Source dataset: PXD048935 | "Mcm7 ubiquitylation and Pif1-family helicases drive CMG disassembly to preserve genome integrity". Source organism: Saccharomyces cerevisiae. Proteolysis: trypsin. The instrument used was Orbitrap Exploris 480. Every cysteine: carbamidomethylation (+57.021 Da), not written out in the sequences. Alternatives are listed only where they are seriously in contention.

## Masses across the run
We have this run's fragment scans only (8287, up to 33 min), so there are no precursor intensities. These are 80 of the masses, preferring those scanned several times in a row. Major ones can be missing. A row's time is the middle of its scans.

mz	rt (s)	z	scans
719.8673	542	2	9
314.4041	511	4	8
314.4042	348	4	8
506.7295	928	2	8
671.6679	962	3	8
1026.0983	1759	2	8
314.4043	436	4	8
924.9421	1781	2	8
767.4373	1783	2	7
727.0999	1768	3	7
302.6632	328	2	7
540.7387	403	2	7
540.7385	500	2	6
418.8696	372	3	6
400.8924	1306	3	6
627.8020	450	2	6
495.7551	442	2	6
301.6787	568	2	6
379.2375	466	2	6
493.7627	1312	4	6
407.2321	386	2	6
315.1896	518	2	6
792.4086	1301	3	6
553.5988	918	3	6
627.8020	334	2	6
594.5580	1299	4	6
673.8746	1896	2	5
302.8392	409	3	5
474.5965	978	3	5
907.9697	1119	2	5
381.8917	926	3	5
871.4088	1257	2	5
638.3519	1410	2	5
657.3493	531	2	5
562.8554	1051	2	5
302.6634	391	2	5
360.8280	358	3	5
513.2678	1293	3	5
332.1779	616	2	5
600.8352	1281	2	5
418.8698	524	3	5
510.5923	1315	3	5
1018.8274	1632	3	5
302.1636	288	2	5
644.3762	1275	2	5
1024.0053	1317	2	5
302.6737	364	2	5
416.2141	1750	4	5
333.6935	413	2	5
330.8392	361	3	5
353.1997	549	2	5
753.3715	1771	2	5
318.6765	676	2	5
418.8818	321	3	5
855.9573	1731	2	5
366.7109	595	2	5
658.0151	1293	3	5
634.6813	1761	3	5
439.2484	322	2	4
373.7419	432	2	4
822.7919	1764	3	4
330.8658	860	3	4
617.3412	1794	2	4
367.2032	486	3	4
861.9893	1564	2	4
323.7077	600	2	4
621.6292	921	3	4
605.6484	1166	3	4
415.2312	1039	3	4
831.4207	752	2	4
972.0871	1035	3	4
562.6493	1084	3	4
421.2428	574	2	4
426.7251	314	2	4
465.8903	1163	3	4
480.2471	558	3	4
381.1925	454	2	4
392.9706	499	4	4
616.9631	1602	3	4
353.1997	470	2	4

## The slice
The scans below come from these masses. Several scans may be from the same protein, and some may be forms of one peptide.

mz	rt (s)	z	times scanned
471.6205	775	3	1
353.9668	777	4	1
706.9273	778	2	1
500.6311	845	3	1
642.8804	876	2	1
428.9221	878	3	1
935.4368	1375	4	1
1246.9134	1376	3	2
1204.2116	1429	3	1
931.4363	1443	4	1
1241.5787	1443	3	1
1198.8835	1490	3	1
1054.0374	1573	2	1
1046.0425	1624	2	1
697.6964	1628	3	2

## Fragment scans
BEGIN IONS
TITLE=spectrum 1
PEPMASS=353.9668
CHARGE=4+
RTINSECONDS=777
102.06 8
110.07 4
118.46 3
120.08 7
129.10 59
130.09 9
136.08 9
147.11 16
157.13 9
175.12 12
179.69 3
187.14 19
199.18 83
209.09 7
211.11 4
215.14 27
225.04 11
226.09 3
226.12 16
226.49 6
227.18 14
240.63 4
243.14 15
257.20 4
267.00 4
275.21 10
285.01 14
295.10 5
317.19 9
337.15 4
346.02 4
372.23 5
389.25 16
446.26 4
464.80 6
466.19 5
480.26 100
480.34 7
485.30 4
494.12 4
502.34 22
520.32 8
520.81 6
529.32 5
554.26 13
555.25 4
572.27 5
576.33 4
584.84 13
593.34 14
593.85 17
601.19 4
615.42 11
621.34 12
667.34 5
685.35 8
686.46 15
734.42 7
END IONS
Leading candidate: LLEENKAILNKK [very strong, 99%]
Fragment annotation: 199.18 [a2], 129.10 [y1-H2O], 502.34 [y4], 593.85 [y10 2+], 147.11 [y1], 389.25 [y3], 686.46 [y6], 227.18 [b2], 584.84 [y10-H2O 2+], 615.42 [y5], 275.21 [y2], 130.09 [y1-NH3], 520.32 [y9-H2O 2+], 102.06 [Imm-E], 520.81 [y9-NH3 2+], 464.80 [y8 2+], 529.32 [y9 2+], 372.23 [y3-NH3], 257.20 [y2-H2O]

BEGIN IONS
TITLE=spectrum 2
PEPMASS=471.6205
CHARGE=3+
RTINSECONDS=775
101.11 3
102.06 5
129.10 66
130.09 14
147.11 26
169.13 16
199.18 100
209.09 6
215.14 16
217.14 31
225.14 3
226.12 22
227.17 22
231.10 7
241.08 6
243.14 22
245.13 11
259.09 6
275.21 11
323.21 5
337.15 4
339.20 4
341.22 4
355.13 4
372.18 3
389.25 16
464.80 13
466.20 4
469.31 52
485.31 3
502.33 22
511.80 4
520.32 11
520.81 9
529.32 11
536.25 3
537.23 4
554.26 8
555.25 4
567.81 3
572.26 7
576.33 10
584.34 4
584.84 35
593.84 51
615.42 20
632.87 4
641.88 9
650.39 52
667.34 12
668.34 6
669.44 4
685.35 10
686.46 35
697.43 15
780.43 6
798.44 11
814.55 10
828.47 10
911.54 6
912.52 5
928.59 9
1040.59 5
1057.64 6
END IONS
Same neutral mass as scan 1, in a different charge state and at about the same time. Recurring here: that scan's y2, y3, y4, y5, y6, y8 2+, y9 2+ and y10 2+.
Leading candidate: LLEENKAILNKK [very strong, 99%]
Fragment annotation: 199.18 [a2], 129.10 [y1-H2O], 650.39 [y11 2+], 469.31 [internal ILNK], 593.84 [y10 2+], 686.46 [y6], 584.84 [y10-H2O 2+], 147.11 [y1], 243.14 [internal NK], 502.33 [y4], 227.17 [b2], 615.42 [y5], 389.25 [y3], 130.09 [y1-NH3], 464.80 [y8 2+], 275.21 [y2], 529.32 [y9 2+], 520.32 [y9-H2O 2+], 798.44 [b7], 814.55 [y7], 520.81 [y9-NH3 2+], 641.88 [y11-NH3 2+], 928.59 [y8], 231.10 [internal EE-CO], 259.09 [internal EE], 241.08 [internal EE-H2O], 1057.64 [y9], 780.43 [b7-H2O], 102.06 [Imm-E], 341.22 [internal ILN], 669.44 [y6-NH3], 485.31 [y4-NH3], 372.18 [internal LEE], 101.11 [Imm-K]

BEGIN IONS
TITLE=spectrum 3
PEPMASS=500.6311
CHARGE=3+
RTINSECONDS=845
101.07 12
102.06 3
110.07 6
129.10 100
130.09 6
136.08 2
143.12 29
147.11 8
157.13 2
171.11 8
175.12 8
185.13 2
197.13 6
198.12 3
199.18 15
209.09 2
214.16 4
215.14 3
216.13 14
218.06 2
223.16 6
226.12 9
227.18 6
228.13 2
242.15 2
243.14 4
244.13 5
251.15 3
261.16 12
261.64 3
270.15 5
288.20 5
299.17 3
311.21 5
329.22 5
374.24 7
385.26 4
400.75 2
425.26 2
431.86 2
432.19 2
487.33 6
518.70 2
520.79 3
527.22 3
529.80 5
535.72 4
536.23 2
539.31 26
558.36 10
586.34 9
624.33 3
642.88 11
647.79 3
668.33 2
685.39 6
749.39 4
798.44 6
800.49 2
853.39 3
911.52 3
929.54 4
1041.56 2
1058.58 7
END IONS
Leading candidate: SKLLEENKAILNK [very strong, 99%]
Fragment annotation: 129.10 [y1-H2O], 216.13 [b2], 261.16 [y2], 642.88 [y11 2+], 558.36 [y5], 586.34 [y10 2+], 147.11 [y1], 1058.58 [y9], 374.24 [y3], 130.09 [y1-NH3], 487.33 [y4], 329.22 [b3], 311.21 [b3-H2O], 244.13 [y2-NH3], 529.80 [y9 2+], 929.54 [y8], 520.79 [y9-H2O 2+], 198.12 [b2-H2O], 102.06 [Imm-E], 1041.56 [y9-NH3], 800.49 [y7], 400.75 [y7 2+]

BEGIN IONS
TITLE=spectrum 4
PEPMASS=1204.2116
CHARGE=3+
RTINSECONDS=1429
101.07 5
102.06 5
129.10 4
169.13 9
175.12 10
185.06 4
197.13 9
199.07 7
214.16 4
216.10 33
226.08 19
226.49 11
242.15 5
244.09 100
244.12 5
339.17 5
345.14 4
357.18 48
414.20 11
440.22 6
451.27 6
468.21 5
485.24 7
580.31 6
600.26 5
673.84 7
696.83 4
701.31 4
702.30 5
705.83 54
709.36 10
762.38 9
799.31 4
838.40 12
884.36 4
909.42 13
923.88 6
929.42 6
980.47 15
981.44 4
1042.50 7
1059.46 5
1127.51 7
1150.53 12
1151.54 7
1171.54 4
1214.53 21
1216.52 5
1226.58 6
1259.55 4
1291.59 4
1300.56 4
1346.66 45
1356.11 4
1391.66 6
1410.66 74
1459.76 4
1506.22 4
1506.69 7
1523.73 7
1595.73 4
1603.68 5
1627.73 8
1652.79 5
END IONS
Leading candidate: NEIGADTEAEEGEEDKEIQIPVSM(ox)AAEEEYLR [very strong, 99%]
Fragment annotation: 244.09 [b2], 1410.66 [y12], 705.83 [y12 2+], 357.18 [b3], 1346.66 [y12-CH4SO], 216.10 [a2], 1214.53 [y10], 226.08 [b2-H2O], 980.47 [y8], 909.42 [y7], 838.40 [y6], 414.20 [b4], 709.36 [y5], 175.12 [y1], 762.38 [y13 2+], 169.13 [internal PV-CO], 197.13 [internal PV], 1627.73 [y29 2+], 1127.51 [y9], 485.24 [b5], 673.84 [y12-CH4SO 2+], 1523.73 [y13], 1226.58 [y21 2+], 580.31 [y4], 451.27 [y3], 923.88 [b17 2+], 242.15 [internal IQ], 101.07 [Imm-Q], 600.26 [b6], 102.06 [Imm-E], 468.21 [b5-NH3], 339.17 [b3-H2O], 696.83 [y12-H2O 2+], 884.36 [b9-NH3], 214.16 [internal IQ-CO], 1595.73 [y29-CH4SO 2+], 345.14 [internal GADT], 701.31 [b7]

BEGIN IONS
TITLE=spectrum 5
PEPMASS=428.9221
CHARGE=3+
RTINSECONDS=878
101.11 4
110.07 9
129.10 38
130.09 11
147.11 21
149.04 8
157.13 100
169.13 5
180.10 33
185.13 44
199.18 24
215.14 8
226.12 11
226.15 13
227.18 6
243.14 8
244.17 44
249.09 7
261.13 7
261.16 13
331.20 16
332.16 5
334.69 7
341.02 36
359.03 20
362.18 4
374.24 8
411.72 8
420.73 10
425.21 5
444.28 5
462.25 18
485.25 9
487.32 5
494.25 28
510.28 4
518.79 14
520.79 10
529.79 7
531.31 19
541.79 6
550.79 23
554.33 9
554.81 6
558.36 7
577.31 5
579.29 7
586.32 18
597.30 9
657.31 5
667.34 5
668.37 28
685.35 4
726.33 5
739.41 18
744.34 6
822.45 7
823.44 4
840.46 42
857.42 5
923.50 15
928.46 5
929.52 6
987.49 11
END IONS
Relative to scan 1, this peptide measures about 128.09 Da lighter. Recurring here: scan 1's b2 and y1. Moved by the same mass, divided by the ion's charge: that scan's y3 to 261.16 (y2 here), y4 to 374.24 (y3 here), y5 to 487.32 (y4 here), y6 to 558.36 (y5 here), y10 2+ to 529.79 (y9 2+ here).
Leading candidate: LLEENKAILNK [very strong, 99%]
Fragment annotation: 244.17 [y4 2+], 129.10 [y1-H2O], 199.18 [a2], 147.11 [y1], 261.16 [y2], 130.09 [y1-NH3], 520.79 [y9-H2O 2+], 374.24 [y3], 529.79 [y9 2+], 558.36 [y5], 227.18 [b2], 487.32 [y4], 101.11 [Imm-K]
Likely interfering peptide: LALM(ox)TAHSLSPK, charge 3, m/z 428.91; its peaks: 185.13 [b2], 331.20 [y3], 444.28 [y4], 531.31 [y5], 668.37 [y6], 739.41 [y7], 840.46 [y8], 987.49 [y9]

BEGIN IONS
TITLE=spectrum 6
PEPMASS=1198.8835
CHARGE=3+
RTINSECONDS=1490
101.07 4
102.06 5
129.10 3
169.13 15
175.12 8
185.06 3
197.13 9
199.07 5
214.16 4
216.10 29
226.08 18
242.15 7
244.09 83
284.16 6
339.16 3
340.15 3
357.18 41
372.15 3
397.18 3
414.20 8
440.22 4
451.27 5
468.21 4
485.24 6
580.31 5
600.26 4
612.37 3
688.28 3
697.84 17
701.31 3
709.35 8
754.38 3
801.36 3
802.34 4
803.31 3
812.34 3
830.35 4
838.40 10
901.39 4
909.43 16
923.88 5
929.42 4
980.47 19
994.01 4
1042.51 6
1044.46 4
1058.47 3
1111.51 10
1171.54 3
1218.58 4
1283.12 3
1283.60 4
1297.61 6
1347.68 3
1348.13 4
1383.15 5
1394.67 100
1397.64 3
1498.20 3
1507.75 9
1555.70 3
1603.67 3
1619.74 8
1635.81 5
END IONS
Relative to scan 4, this peptide measures about 15.98 Da lighter. Shared peaks include scan 4's b17 2+, y1, y3, y4, y5, y6, y7 and y8. Moved by the same mass, divided by the ion's charge: scan 4's y9 to 1111.51, y12 to 1394.67, y12 2+ to 697.84, y13 to 1507.75, y13 2+ to 754.38.
Leading candidate: NEIGADTEAEEGEEDKEIQIPVSMAAEEEYLR [very strong, 99%]
Fragment annotation: 1394.67 [y12], 244.09 [b2], 357.18 [b3], 216.10 [a2], 980.47 [y8], 226.08 [b2-H2O], 697.84 [y12 2+], 909.43 [y7], 169.13 [internal PV-CO], 1111.51 [y9], 838.40 [y6], 197.13 [internal PV], 1507.75 [y13], 709.35 [y5], 414.20 [b4], 1619.74 [y29 2+], 175.12 [y1], 242.15 [internal IQ], 1297.61 [y11], 284.16 [internal PVS], 485.24 [b5], 580.31 [y4], 451.27 [y3], 1635.81 [y14], 1383.15 [y24 2+], 923.88 [b17 2+], 102.06 [Imm-E], 600.26 [b6], 214.16 [internal IQ-CO], 830.35 [b8], 1218.58 [y21 2+], 101.07 [Imm-Q], 468.21 [b5-NH3], 901.39 [b9], 1044.46 [b19 2+], 340.15 [b3-NH3], 397.18 [b4-NH3], 1555.70 [y27 2+], 754.38 [y13 2+], 339.16 [b3-H2O], 1498.20 [y26 2+], 701.31 [b7], 812.34 [b8-H2O], 1283.12 [y22 2+]

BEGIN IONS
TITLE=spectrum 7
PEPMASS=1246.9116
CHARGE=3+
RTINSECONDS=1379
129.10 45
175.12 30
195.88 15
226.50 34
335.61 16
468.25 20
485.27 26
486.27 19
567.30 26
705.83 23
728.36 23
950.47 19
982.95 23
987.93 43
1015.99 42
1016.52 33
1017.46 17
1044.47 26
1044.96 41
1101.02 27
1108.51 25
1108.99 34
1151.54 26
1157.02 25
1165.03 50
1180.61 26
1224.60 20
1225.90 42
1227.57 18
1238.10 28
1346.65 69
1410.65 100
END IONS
Compared with scan 4, this peptide measures about 128.10 Da heavier. Shared peaks include that scan's y1, y12 and y12 2+. Shifted by that mass, divided by the ion's charge: that scan's b3 to 485.27 (b4 here), b6 to 728.36 (b7 here), b17 2+ to 987.93 (b18 2+ here).
Leading candidate: KNEIGADTEAEEGEEDKEIQIPVSM(ox)AAEEEYLR [weak, 60%]
Fragment annotation: 1410.65 [y12], 1165.03 [b21 2+], 987.93 [b18 2+], 1044.96 [b19 2+ isotope], 175.12 [y1], 485.27 [b4], 1044.47 [b19 2+], 1108.51 [b20 2+], 728.36 [b7], 705.83 [y12 2+], 468.25 [b4-NH3]

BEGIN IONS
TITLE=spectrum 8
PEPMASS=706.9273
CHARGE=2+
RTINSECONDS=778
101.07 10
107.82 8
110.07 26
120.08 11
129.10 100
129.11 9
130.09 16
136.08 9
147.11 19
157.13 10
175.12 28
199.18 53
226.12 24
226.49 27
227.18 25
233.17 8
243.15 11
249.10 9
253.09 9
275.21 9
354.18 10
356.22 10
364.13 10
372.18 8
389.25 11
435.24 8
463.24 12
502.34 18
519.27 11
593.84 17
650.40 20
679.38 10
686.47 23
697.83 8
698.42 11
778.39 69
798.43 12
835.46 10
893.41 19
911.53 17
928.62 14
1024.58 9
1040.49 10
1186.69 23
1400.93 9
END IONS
The same neutral mass as scan 2, at another charge and at about the same time. The peaks in common include that scan's b7, y1, y2, y3, y4, y6, y10 2+ and y11 2+.
Leading candidate: LLEENKAILNKK [very strong, 99%]
Fragment annotation: 129.10 [y1-H2O], 199.18 [a2], 227.18 [b2], 1186.69 [y10], 686.47 [y6], 650.40 [y11 2+], 147.11 [y1], 502.34 [y4], 593.84 [y10 2+], 911.53 [b8], 130.09 [y1-NH3], 928.62 [y8], 798.43 [b7], 389.25 [y3], 698.42 [parent-NH3 2+], 356.22 [b3], 275.21 [y2], 372.18 [internal LEE]

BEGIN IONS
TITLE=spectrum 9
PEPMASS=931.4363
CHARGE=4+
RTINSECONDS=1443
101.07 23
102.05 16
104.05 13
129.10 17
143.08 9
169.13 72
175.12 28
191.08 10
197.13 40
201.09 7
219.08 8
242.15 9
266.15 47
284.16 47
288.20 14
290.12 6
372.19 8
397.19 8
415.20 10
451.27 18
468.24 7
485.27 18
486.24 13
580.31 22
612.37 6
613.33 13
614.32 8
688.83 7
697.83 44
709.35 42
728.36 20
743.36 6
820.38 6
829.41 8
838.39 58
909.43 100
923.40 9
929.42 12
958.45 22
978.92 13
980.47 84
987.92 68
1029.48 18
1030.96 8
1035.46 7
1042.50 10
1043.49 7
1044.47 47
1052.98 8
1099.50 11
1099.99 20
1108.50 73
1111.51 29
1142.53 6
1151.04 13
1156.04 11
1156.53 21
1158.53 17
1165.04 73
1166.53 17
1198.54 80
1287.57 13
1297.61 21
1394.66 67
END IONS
Relative to scan 6, the neutral mass is about 128.09 Da heavier. Recurring here: scan 6's y5, y6, y7, y8, y9, y11, y12 and y12 2+. Moved by the same mass: scan 6's b2 to 372.19 (b3 here), b3 to 485.27 (b4 here), b5 to 613.33 (b6 here), b6 to 728.36 (b7 here), b7 to 829.41 (b8 here).
Leading candidate: KNEIGADTEAEEGEEDKEIQIPVSMAAEEEYLR [very strong, 99%]
Fragment annotation: 909.43 [y7], 980.47 [y8], 1198.54 [y10], 1165.04 [b21 2+], 1108.50 [b20 2+], 169.13 [internal PV-CO], 987.92 [b18 2+], 1394.66 [y12], 838.39 [y6], 1044.47 [b19 2+], 284.16 [internal PVS], 266.15 [internal PVS-H2O], 697.83 [y12 2+], 709.35 [y5], 197.13 [internal PV], 1111.51 [y9], 175.12 [y1], 101.07 [Imm-Q], 580.31 [y4], 958.45 [b9], 1297.61 [y11], 1156.53 [b21-NH3 2+], 1099.99 [b20-NH3 2+], 728.36 [b7], 1029.48 [b10], 485.27 [b4], 451.27 [y3], 1158.53 [b11], 102.05 [Imm-E], 288.20 [y2], 1287.57 [b12], 104.05 [Imm-M], 978.92 [b18-H2O 2+], 486.24 [internal PVSMA], 613.33 [b6], 1156.04 [b21-H2O 2+], 191.08 [internal SM-CO], 415.20 [b8 2+], 143.08 [internal AA], 242.15 [internal IQ], 923.40 [b17 2+], 829.41 [b8], 372.19 [b3], 219.08 [internal SM], 468.24 [b4-NH3], 1035.46 [b19-H2O 2+], 688.83 [y12-H2O 2+], 201.09 [internal EA], 290.12 [internal SMA], 820.38 [y6-H2O]

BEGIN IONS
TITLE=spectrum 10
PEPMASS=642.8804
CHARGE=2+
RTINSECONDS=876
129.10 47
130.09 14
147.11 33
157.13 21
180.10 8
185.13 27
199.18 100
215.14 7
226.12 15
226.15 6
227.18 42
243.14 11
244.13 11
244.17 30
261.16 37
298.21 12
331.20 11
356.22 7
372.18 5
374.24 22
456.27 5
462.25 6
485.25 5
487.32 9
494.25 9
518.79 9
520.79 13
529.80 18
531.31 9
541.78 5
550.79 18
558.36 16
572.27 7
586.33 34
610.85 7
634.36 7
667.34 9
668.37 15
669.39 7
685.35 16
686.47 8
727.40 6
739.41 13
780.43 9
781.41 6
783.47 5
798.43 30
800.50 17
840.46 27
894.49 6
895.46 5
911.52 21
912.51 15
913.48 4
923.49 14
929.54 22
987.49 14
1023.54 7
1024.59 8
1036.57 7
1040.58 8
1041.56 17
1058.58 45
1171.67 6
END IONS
The same neutral mass as scan 5, at another charge and at about the same time. The peaks in common include that scan's b2, y1, y2, y3, y4, y5 and y9 2+.
Leading candidate: LLEENKAILNK [very strong, 99%]
Fragment annotation: 199.18 [a2], 129.10 [y1-H2O], 1058.58 [y9], 227.18 [b2], 261.16 [y2], 586.33 [y10 2+], 147.11 [y1], 798.43 [b7], 929.54 [y8], 374.24 [y3], 911.52 [b8], 529.80 [y9 2+], 1041.56 [y9-NH3], 800.50 [y7], 558.36 [y5], 912.51 [y8-NH3], 130.09 [y1-NH3], 520.79 [y9-H2O 2+], 244.13 [y2-NH3], 780.43 [b7-H2O], 487.32 [y4], 1040.58 [y9-H2O], 1024.59 [b9], 356.22 [b3], 634.36 [parent-NH3 2+], 1171.67 [y10], 894.49 [b8-NH3], 781.41 [b7-NH3], 727.40 [b6], 783.47 [y7-NH3], 456.27 [b8 2+]
Likely interfering peptide: LALM(ox)TAHSLSPK, charge 2, m/z 642.85; its peaks: 185.13 [b2], 244.17 [y2], 298.21 [b3], 331.20 [y3], 531.31 [y5], 668.37 [y6], 739.41 [y7], 840.46 [y8], 987.49 [y9]

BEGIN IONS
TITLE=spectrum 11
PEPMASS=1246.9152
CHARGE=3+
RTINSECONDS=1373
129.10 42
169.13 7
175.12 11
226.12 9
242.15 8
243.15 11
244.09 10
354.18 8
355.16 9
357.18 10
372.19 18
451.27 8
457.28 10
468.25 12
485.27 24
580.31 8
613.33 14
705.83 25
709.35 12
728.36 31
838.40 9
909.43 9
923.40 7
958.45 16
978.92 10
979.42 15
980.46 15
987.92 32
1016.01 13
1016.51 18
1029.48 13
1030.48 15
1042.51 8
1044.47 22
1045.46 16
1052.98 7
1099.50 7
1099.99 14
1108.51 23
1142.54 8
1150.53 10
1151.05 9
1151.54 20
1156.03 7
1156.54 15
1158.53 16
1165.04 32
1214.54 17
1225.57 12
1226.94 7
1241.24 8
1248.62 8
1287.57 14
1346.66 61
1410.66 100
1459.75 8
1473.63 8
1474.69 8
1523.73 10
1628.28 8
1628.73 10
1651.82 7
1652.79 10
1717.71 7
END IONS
Relative to scan 9, the neutral mass is about 16.01 Da heavier. Recurring here: scan 9's b21 2+, y1, y3, y4, y5, y6, y7 and y8. Moved by the same mass, divided by the ion's charge: that scan's y10 to 1214.54, y12 to 1410.66, y12 2+ to 705.83.
Leading candidate: KNEIGADTEAEEGEEDKEIQIPVSM(ox)AAEEEYLR [very strong, 99%]
Fragment annotation: 1410.66 [y12], 1346.66 [y12-CH4SO], 1165.04 [b21 2+], 987.92 [b18 2+], 728.36 [b7], 705.83 [y12 2+], 485.27 [b4], 1108.51 [b20 2+], 1044.47 [b19 2+], 372.19 [b3], 1214.54 [y10], 958.45 [b9], 1158.53 [b11], 979.42 [b18-NH3 2+], 980.46 [y8], 1156.54 [b21-NH3 2+], 1030.48 [b10 isotope], 1287.57 [b12], 613.33 [b6], 1099.99 [b20-NH3 2+], 1029.48 [b10], 468.25 [b4-NH3], 709.35 [y5], 1225.57 [parent-CH4SO 3+], 243.15 [b2], 175.12 [y1], 357.18 [internal NEI], 978.92 [b18-H2O 2+], 244.09 [internal NE], 1523.73 [y13], 457.28 [a4], 226.12 [b2-NH3], 909.43 [y7], 838.40 [y6], 355.16 [b3-NH3], 1241.24 [parent-NH3 3+], 242.15 [internal IQ], 354.18 [b3-H2O], 580.31 [y4], 451.27 [y3], 1473.63 [b14], 1099.50 [b20-H2O 2+], 1651.82 [y14], 1717.71 [b16], 1156.03 [b21-H2O 2+], 923.40 [b17 2+]

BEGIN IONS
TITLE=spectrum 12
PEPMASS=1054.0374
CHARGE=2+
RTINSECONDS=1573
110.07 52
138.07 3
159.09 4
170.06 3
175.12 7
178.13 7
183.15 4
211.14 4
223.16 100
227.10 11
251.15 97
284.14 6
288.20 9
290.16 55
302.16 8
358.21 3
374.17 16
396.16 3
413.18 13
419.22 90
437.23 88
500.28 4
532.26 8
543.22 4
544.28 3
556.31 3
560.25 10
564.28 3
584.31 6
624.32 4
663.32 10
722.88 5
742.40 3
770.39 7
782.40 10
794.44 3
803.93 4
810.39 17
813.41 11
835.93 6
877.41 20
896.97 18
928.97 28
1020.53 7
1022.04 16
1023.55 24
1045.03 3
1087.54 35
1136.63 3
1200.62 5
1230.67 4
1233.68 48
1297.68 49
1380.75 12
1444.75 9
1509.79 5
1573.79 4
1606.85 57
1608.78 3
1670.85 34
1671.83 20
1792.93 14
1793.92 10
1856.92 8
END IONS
Leading candidate: HIWPEFPLPLPSEM(ox)EIR [very strong, 99%]
Fragment annotation: 223.16 [a2], 251.15 [b2], 419.22 [b3-H2O], 437.23 [b3], 1606.85 [y14-CH4SO], 110.07 [Imm-H], 1297.68 [y11], 1233.68 [y11-CH4SO], 1087.54 [y9], 1670.85 [y14], 928.97 [y15 2+], 1023.55 [y9-CH4SO], 877.41 [y7], 896.97 [y15-CH4SO 2+], 810.39 [b6], 374.17 [internal PEF], 1022.04 [parent-CH4SO 2+], 1792.93 [y15-CH4SO], 413.18 [internal WPE], 1380.75 [y12-CH4SO], 227.10 [internal PE], 813.41 [y7-CH4SO], 560.25 [internal WPEF], 782.40 [a6], 663.32 [b5], 1444.75 [y12], 288.20 [y2], 1856.92 [y15], 175.12 [y1], 1020.53 [b8], 835.93 [y14 2+], 584.31 [internal PEFPL], 284.14 [internal WP], 722.88 [y12 2+], 1509.79 [y13-CH4SO], 1200.62 [y10], 1230.67 [b10], 183.15 [internal PL-CO], 159.09 [Imm-W], 1573.79 [y13], 211.14 [internal PL], 500.28 [y4-CH4SO], 803.93 [y14-CH4SO 2+], 564.28 [y4], 1045.03 [parent-H2O 2+], 1136.63 [y10-CH4SO]

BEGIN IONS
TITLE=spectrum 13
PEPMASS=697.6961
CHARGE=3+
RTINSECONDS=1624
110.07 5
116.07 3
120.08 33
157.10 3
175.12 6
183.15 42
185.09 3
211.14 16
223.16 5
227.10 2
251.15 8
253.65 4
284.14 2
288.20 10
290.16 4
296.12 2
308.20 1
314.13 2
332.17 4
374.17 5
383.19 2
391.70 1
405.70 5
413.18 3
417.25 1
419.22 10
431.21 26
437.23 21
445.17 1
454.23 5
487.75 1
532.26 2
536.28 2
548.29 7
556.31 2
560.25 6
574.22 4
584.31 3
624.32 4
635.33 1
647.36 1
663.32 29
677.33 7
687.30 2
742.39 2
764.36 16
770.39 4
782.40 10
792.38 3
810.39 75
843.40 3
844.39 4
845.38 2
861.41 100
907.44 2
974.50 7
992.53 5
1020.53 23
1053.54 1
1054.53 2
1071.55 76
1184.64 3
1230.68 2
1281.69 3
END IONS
Relative to scan 12, this peptide measures about 15.99 Da lighter. Shared peaks include that scan's b2, b3, b5, b6, b8, b10, y1 and y2. Moved by the same mass: scan 12's y4 to 548.29, y7 to 861.41, y9 to 1071.55, y10 to 1184.64, y11 to 1281.69.
Leading candidate: HIWPEFPLPLPSEMEIR [very strong, 99%]
Fragment annotation: 861.41 [y7], 1071.55 [y9], 810.39 [b6], 183.15 [internal PL-CO], 120.08 [Imm-F], 663.32 [b5], 431.21 [y7 2+], 1020.53 [b8], 437.23 [b3], 764.36 [y6], 211.14 [internal PL], 288.20 [y2], 782.40 [a6], 419.22 [b3-H2O], 251.15 [b2], 974.50 [y8], 548.29 [y4], 677.33 [y5], 175.12 [y1], 560.25 [internal WPEF], 454.23 [b7 2+], 405.70 [b6 2+], 992.53 [a8], 223.16 [a2], 110.07 [Imm-H], 374.17 [y6-NH3 2+], 574.22 [internal PSEME], 844.39 [y7-NH3], 332.17 [b5 2+], 413.18 [internal WPE], 584.31 [y10-NH3 2+], 1184.64 [y10], 185.09 [internal PS], 843.40 [y7-H2O], 1281.69 [y11], 157.10 [internal PS-CO], 792.38 [b6-H2O], 314.13 [internal PSE], 1054.53 [y9-NH3], 227.10 [internal PE], 687.30 [internal PSEMEI], 1230.68 [b10], 536.28 [y9 2+], 284.14 [internal WP], 296.12 [internal PSE-H2O], 445.17 [internal PSEM], 1053.54 [y9-H2O], 487.75 [y8 2+], 417.25 [y3], 308.20 [internal PLP], 635.33 [a5]

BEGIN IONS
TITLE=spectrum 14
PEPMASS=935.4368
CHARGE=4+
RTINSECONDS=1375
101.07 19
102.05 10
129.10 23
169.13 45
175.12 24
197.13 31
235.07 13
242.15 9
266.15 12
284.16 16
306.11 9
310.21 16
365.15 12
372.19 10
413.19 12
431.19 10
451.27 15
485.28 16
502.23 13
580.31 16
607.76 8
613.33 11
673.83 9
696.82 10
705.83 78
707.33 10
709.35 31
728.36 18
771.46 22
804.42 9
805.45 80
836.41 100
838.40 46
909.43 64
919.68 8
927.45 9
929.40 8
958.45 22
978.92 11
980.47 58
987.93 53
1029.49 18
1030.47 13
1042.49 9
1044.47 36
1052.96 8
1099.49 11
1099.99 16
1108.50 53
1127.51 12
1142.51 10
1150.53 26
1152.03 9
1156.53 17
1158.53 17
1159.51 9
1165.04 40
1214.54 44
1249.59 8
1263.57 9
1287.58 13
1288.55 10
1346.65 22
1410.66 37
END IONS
Same neutral mass as scan 11, in a different charge state and at about the same time. Recurring here: that scan's y4, y5, y6, y7, y8, y10, y12 and y12 2+.
Leading candidate: KNEIGADTEAEEGEEDKEIQIPVSM(ox)AAEEEYLR [very strong, 99%]
Fragment annotation: 705.83 [y12 2+], 909.43 [y7], 980.47 [y8], 1108.50 [b20 2+], 987.93 [b18 2+], 838.40 [y6], 169.13 [internal PV-CO], 1214.54 [y10], 1165.04 [b21 2+], 1410.66 [y12], 1044.47 [b19 2+], 709.35 [y5], 197.13 [internal PV], 1150.53 [y10-CH4SO], 175.12 [y1], 958.45 [b9], 101.07 [Imm-Q], 728.36 [b7], 1029.49 [b10], 1158.53 [b11], 1156.53 [b21-NH3 2+], 284.16 [internal PVS], 310.21 [internal IPV], 485.28 [b4], 1099.99 [b20-NH3 2+], 580.31 [y4], 451.27 [y3], 502.23 [internal PVSM(ox)A], 235.07 [internal SM(ox)], 1287.58 [b12], 1127.51 [y9], 266.15 [internal PVS-H2O], 613.33 [b6], 978.92 [b18-H2O 2+], 1099.49 [b20-H2O 2+], 696.82 [y12-H2O 2+], 102.05 [Imm-E], 372.19 [b3]

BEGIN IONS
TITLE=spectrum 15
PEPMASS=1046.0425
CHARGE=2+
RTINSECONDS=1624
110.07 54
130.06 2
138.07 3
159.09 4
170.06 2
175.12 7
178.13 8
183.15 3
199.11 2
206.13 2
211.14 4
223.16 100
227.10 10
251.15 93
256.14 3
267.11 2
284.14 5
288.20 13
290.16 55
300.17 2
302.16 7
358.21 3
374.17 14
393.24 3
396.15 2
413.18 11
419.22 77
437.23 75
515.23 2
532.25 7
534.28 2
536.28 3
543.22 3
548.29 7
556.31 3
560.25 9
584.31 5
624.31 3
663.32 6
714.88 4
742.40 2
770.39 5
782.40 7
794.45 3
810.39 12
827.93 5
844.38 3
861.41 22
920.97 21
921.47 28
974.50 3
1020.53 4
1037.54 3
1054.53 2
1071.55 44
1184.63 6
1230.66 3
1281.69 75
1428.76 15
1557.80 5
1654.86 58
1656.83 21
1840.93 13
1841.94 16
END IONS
The same neutral mass as scan 13, at another charge and at about the same time. The peaks in common include scan 13's y2, y4, y7, y8, y9, y9 2+, y10 and y11.
Leading candidate: HIWPEFPLPLPSEMEIR [very strong, 99%]
Fragment annotation: 223.16 [a2], 251.15 [b2], 419.22 [b3-H2O], 1281.69 [y11], 437.23 [b3], 1654.86 [y14], 110.07 [Imm-H], 1071.55 [y9], 921.47 [y15 2+ isotope], 861.41 [y7], 920.97 [y15 2+], 1656.83 [b14-H2O], 1841.94 [y15 isotope], 1428.76 [y12], 374.17 [internal PEF], 288.20 [y2], 1840.93 [y15], 810.39 [b6], 413.18 [internal WPE], 227.10 [internal PE], 560.25 [internal WPEF], 548.29 [y4], 175.12 [y1], 782.40 [a6], 1184.63 [y10], 663.32 [b5], 1557.80 [y13], 284.14 [internal WP], 584.31 [y10-NH3 2+], 827.93 [y14 2+], 1020.53 [b8], 159.09 [Imm-W], 211.14 [internal PL], 714.88 [y12 2+], 183.15 [internal PL-CO], 256.14 [internal WP-CO], 974.50 [y8], 844.38 [y7-NH3], 536.28 [y9 2+], 1230.66 [b10], 300.17 [internal IW], 534.28 [b4], 1054.53 [y9-NH3], 199.11 [internal PE-CO]

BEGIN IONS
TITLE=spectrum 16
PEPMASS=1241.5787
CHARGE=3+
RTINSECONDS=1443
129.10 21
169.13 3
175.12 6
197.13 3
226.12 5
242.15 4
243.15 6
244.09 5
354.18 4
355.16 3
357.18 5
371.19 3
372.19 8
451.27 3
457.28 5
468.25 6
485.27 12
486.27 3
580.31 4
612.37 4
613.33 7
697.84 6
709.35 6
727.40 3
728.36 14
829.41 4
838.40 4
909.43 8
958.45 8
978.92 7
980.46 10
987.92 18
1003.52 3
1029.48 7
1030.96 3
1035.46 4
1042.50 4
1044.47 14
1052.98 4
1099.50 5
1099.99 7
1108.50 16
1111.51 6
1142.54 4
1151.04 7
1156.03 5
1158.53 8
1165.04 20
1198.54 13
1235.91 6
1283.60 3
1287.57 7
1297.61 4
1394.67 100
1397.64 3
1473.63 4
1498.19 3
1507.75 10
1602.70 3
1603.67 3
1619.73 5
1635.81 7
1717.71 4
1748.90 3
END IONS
Same neutral mass as scan 9, in a different charge state and at about the same time. Shared peaks include scan 9's y6, y7, y8, y9, y10, y11, y12 and y12 2+.
Leading candidate: KNEIGADTEAEEGEEDKEIQIPVSMAAEEEYLR [very strong, 99%]
Fragment annotation: 1394.67 [y12], 1165.04 [b21 2+], 987.92 [b18 2+], 1108.50 [b20 2+], 728.36 [b7], 1044.47 [b19 2+], 1198.54 [y10], 485.27 [b4], 980.46 [y8], 1507.75 [y13], 958.45 [b9], 372.19 [b3], 1158.53 [b11], 909.43 [y7], 1287.57 [b12], 978.92 [b18-H2O 2+], 613.33 [b6], 1635.81 [y14], 1029.48 [b10], 1099.99 [b20-NH3 2+], 1235.91 [parent-NH3 3+], 709.35 [y5], 697.84 [y12 2+], 243.15 [b2], 468.25 [b4-NH3], 175.12 [y1], 1111.51 [y9], 226.12 [b2-NH3], 1156.03 [b21-H2O 2+], 244.09 [internal NE], 357.18 [internal NEI], 1619.73 [y29 2+], 457.28 [a4], 1099.50 [b20-H2O 2+], 580.31 [y4], 242.15 [internal IQ], 838.40 [y6], 1297.61 [y11], 1035.46 [b19-H2O 2+], 354.18 [b3-H2O], 829.41 [b8], 1473.63 [b14], 1717.71 [b16], 1003.52 [y17 2+], 451.27 [y3], 355.16 [b3-NH3], 1498.19 [y26 2+], 197.13 [internal PV], 1748.90 [y15], 169.13 [internal PV-CO]

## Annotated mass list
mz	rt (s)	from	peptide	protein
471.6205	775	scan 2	LLEENKAILNKK	CTF4
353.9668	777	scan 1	LLEENKAILNKK	CTF4
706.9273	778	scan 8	LLEENKAILNKK	CTF4
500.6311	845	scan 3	SKLLEENKAILNK	CTF4
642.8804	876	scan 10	LLEENKAILNK	CTF4
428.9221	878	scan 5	LLEENKAILNK	CTF4
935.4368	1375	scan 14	KNEIGADTEAEEGEEDKEIQIPVSM(ox)AAEEEYLR	CTF4
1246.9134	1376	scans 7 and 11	KNEIGADTEAEEGEEDKEIQIPVSM(ox)AAEEEYLR	CTF4
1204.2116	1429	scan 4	NEIGADTEAEEGEEDKEIQIPVSM(ox)AAEEEYLR	CTF4
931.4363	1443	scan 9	KNEIGADTEAEEGEEDKEIQIPVSMAAEEEYLR	CTF4
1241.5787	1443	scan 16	KNEIGADTEAEEGEEDKEIQIPVSMAAEEEYLR	CTF4
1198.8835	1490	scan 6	NEIGADTEAEEGEEDKEIQIPVSMAAEEEYLR	CTF4
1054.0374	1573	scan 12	HIWPEFPLPLPSEM(ox)EIR	CTF4
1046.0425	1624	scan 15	HIWPEFPLPLPSEMEIR	CTF4
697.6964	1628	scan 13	HIWPEFPLPLPSEMEIR	CTF4

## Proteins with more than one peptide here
- Scans 1, 2, 3, 4, 5, 6, 8, 9, 10, 11, 12, 13, 14, 15 and 16: 6 peptides of DNA polymerase alpha-binding protein (CTF4, Q01454). These scans cover residues 761-777 and 784-829 of its 927 residues. Scan 7 may belong here too.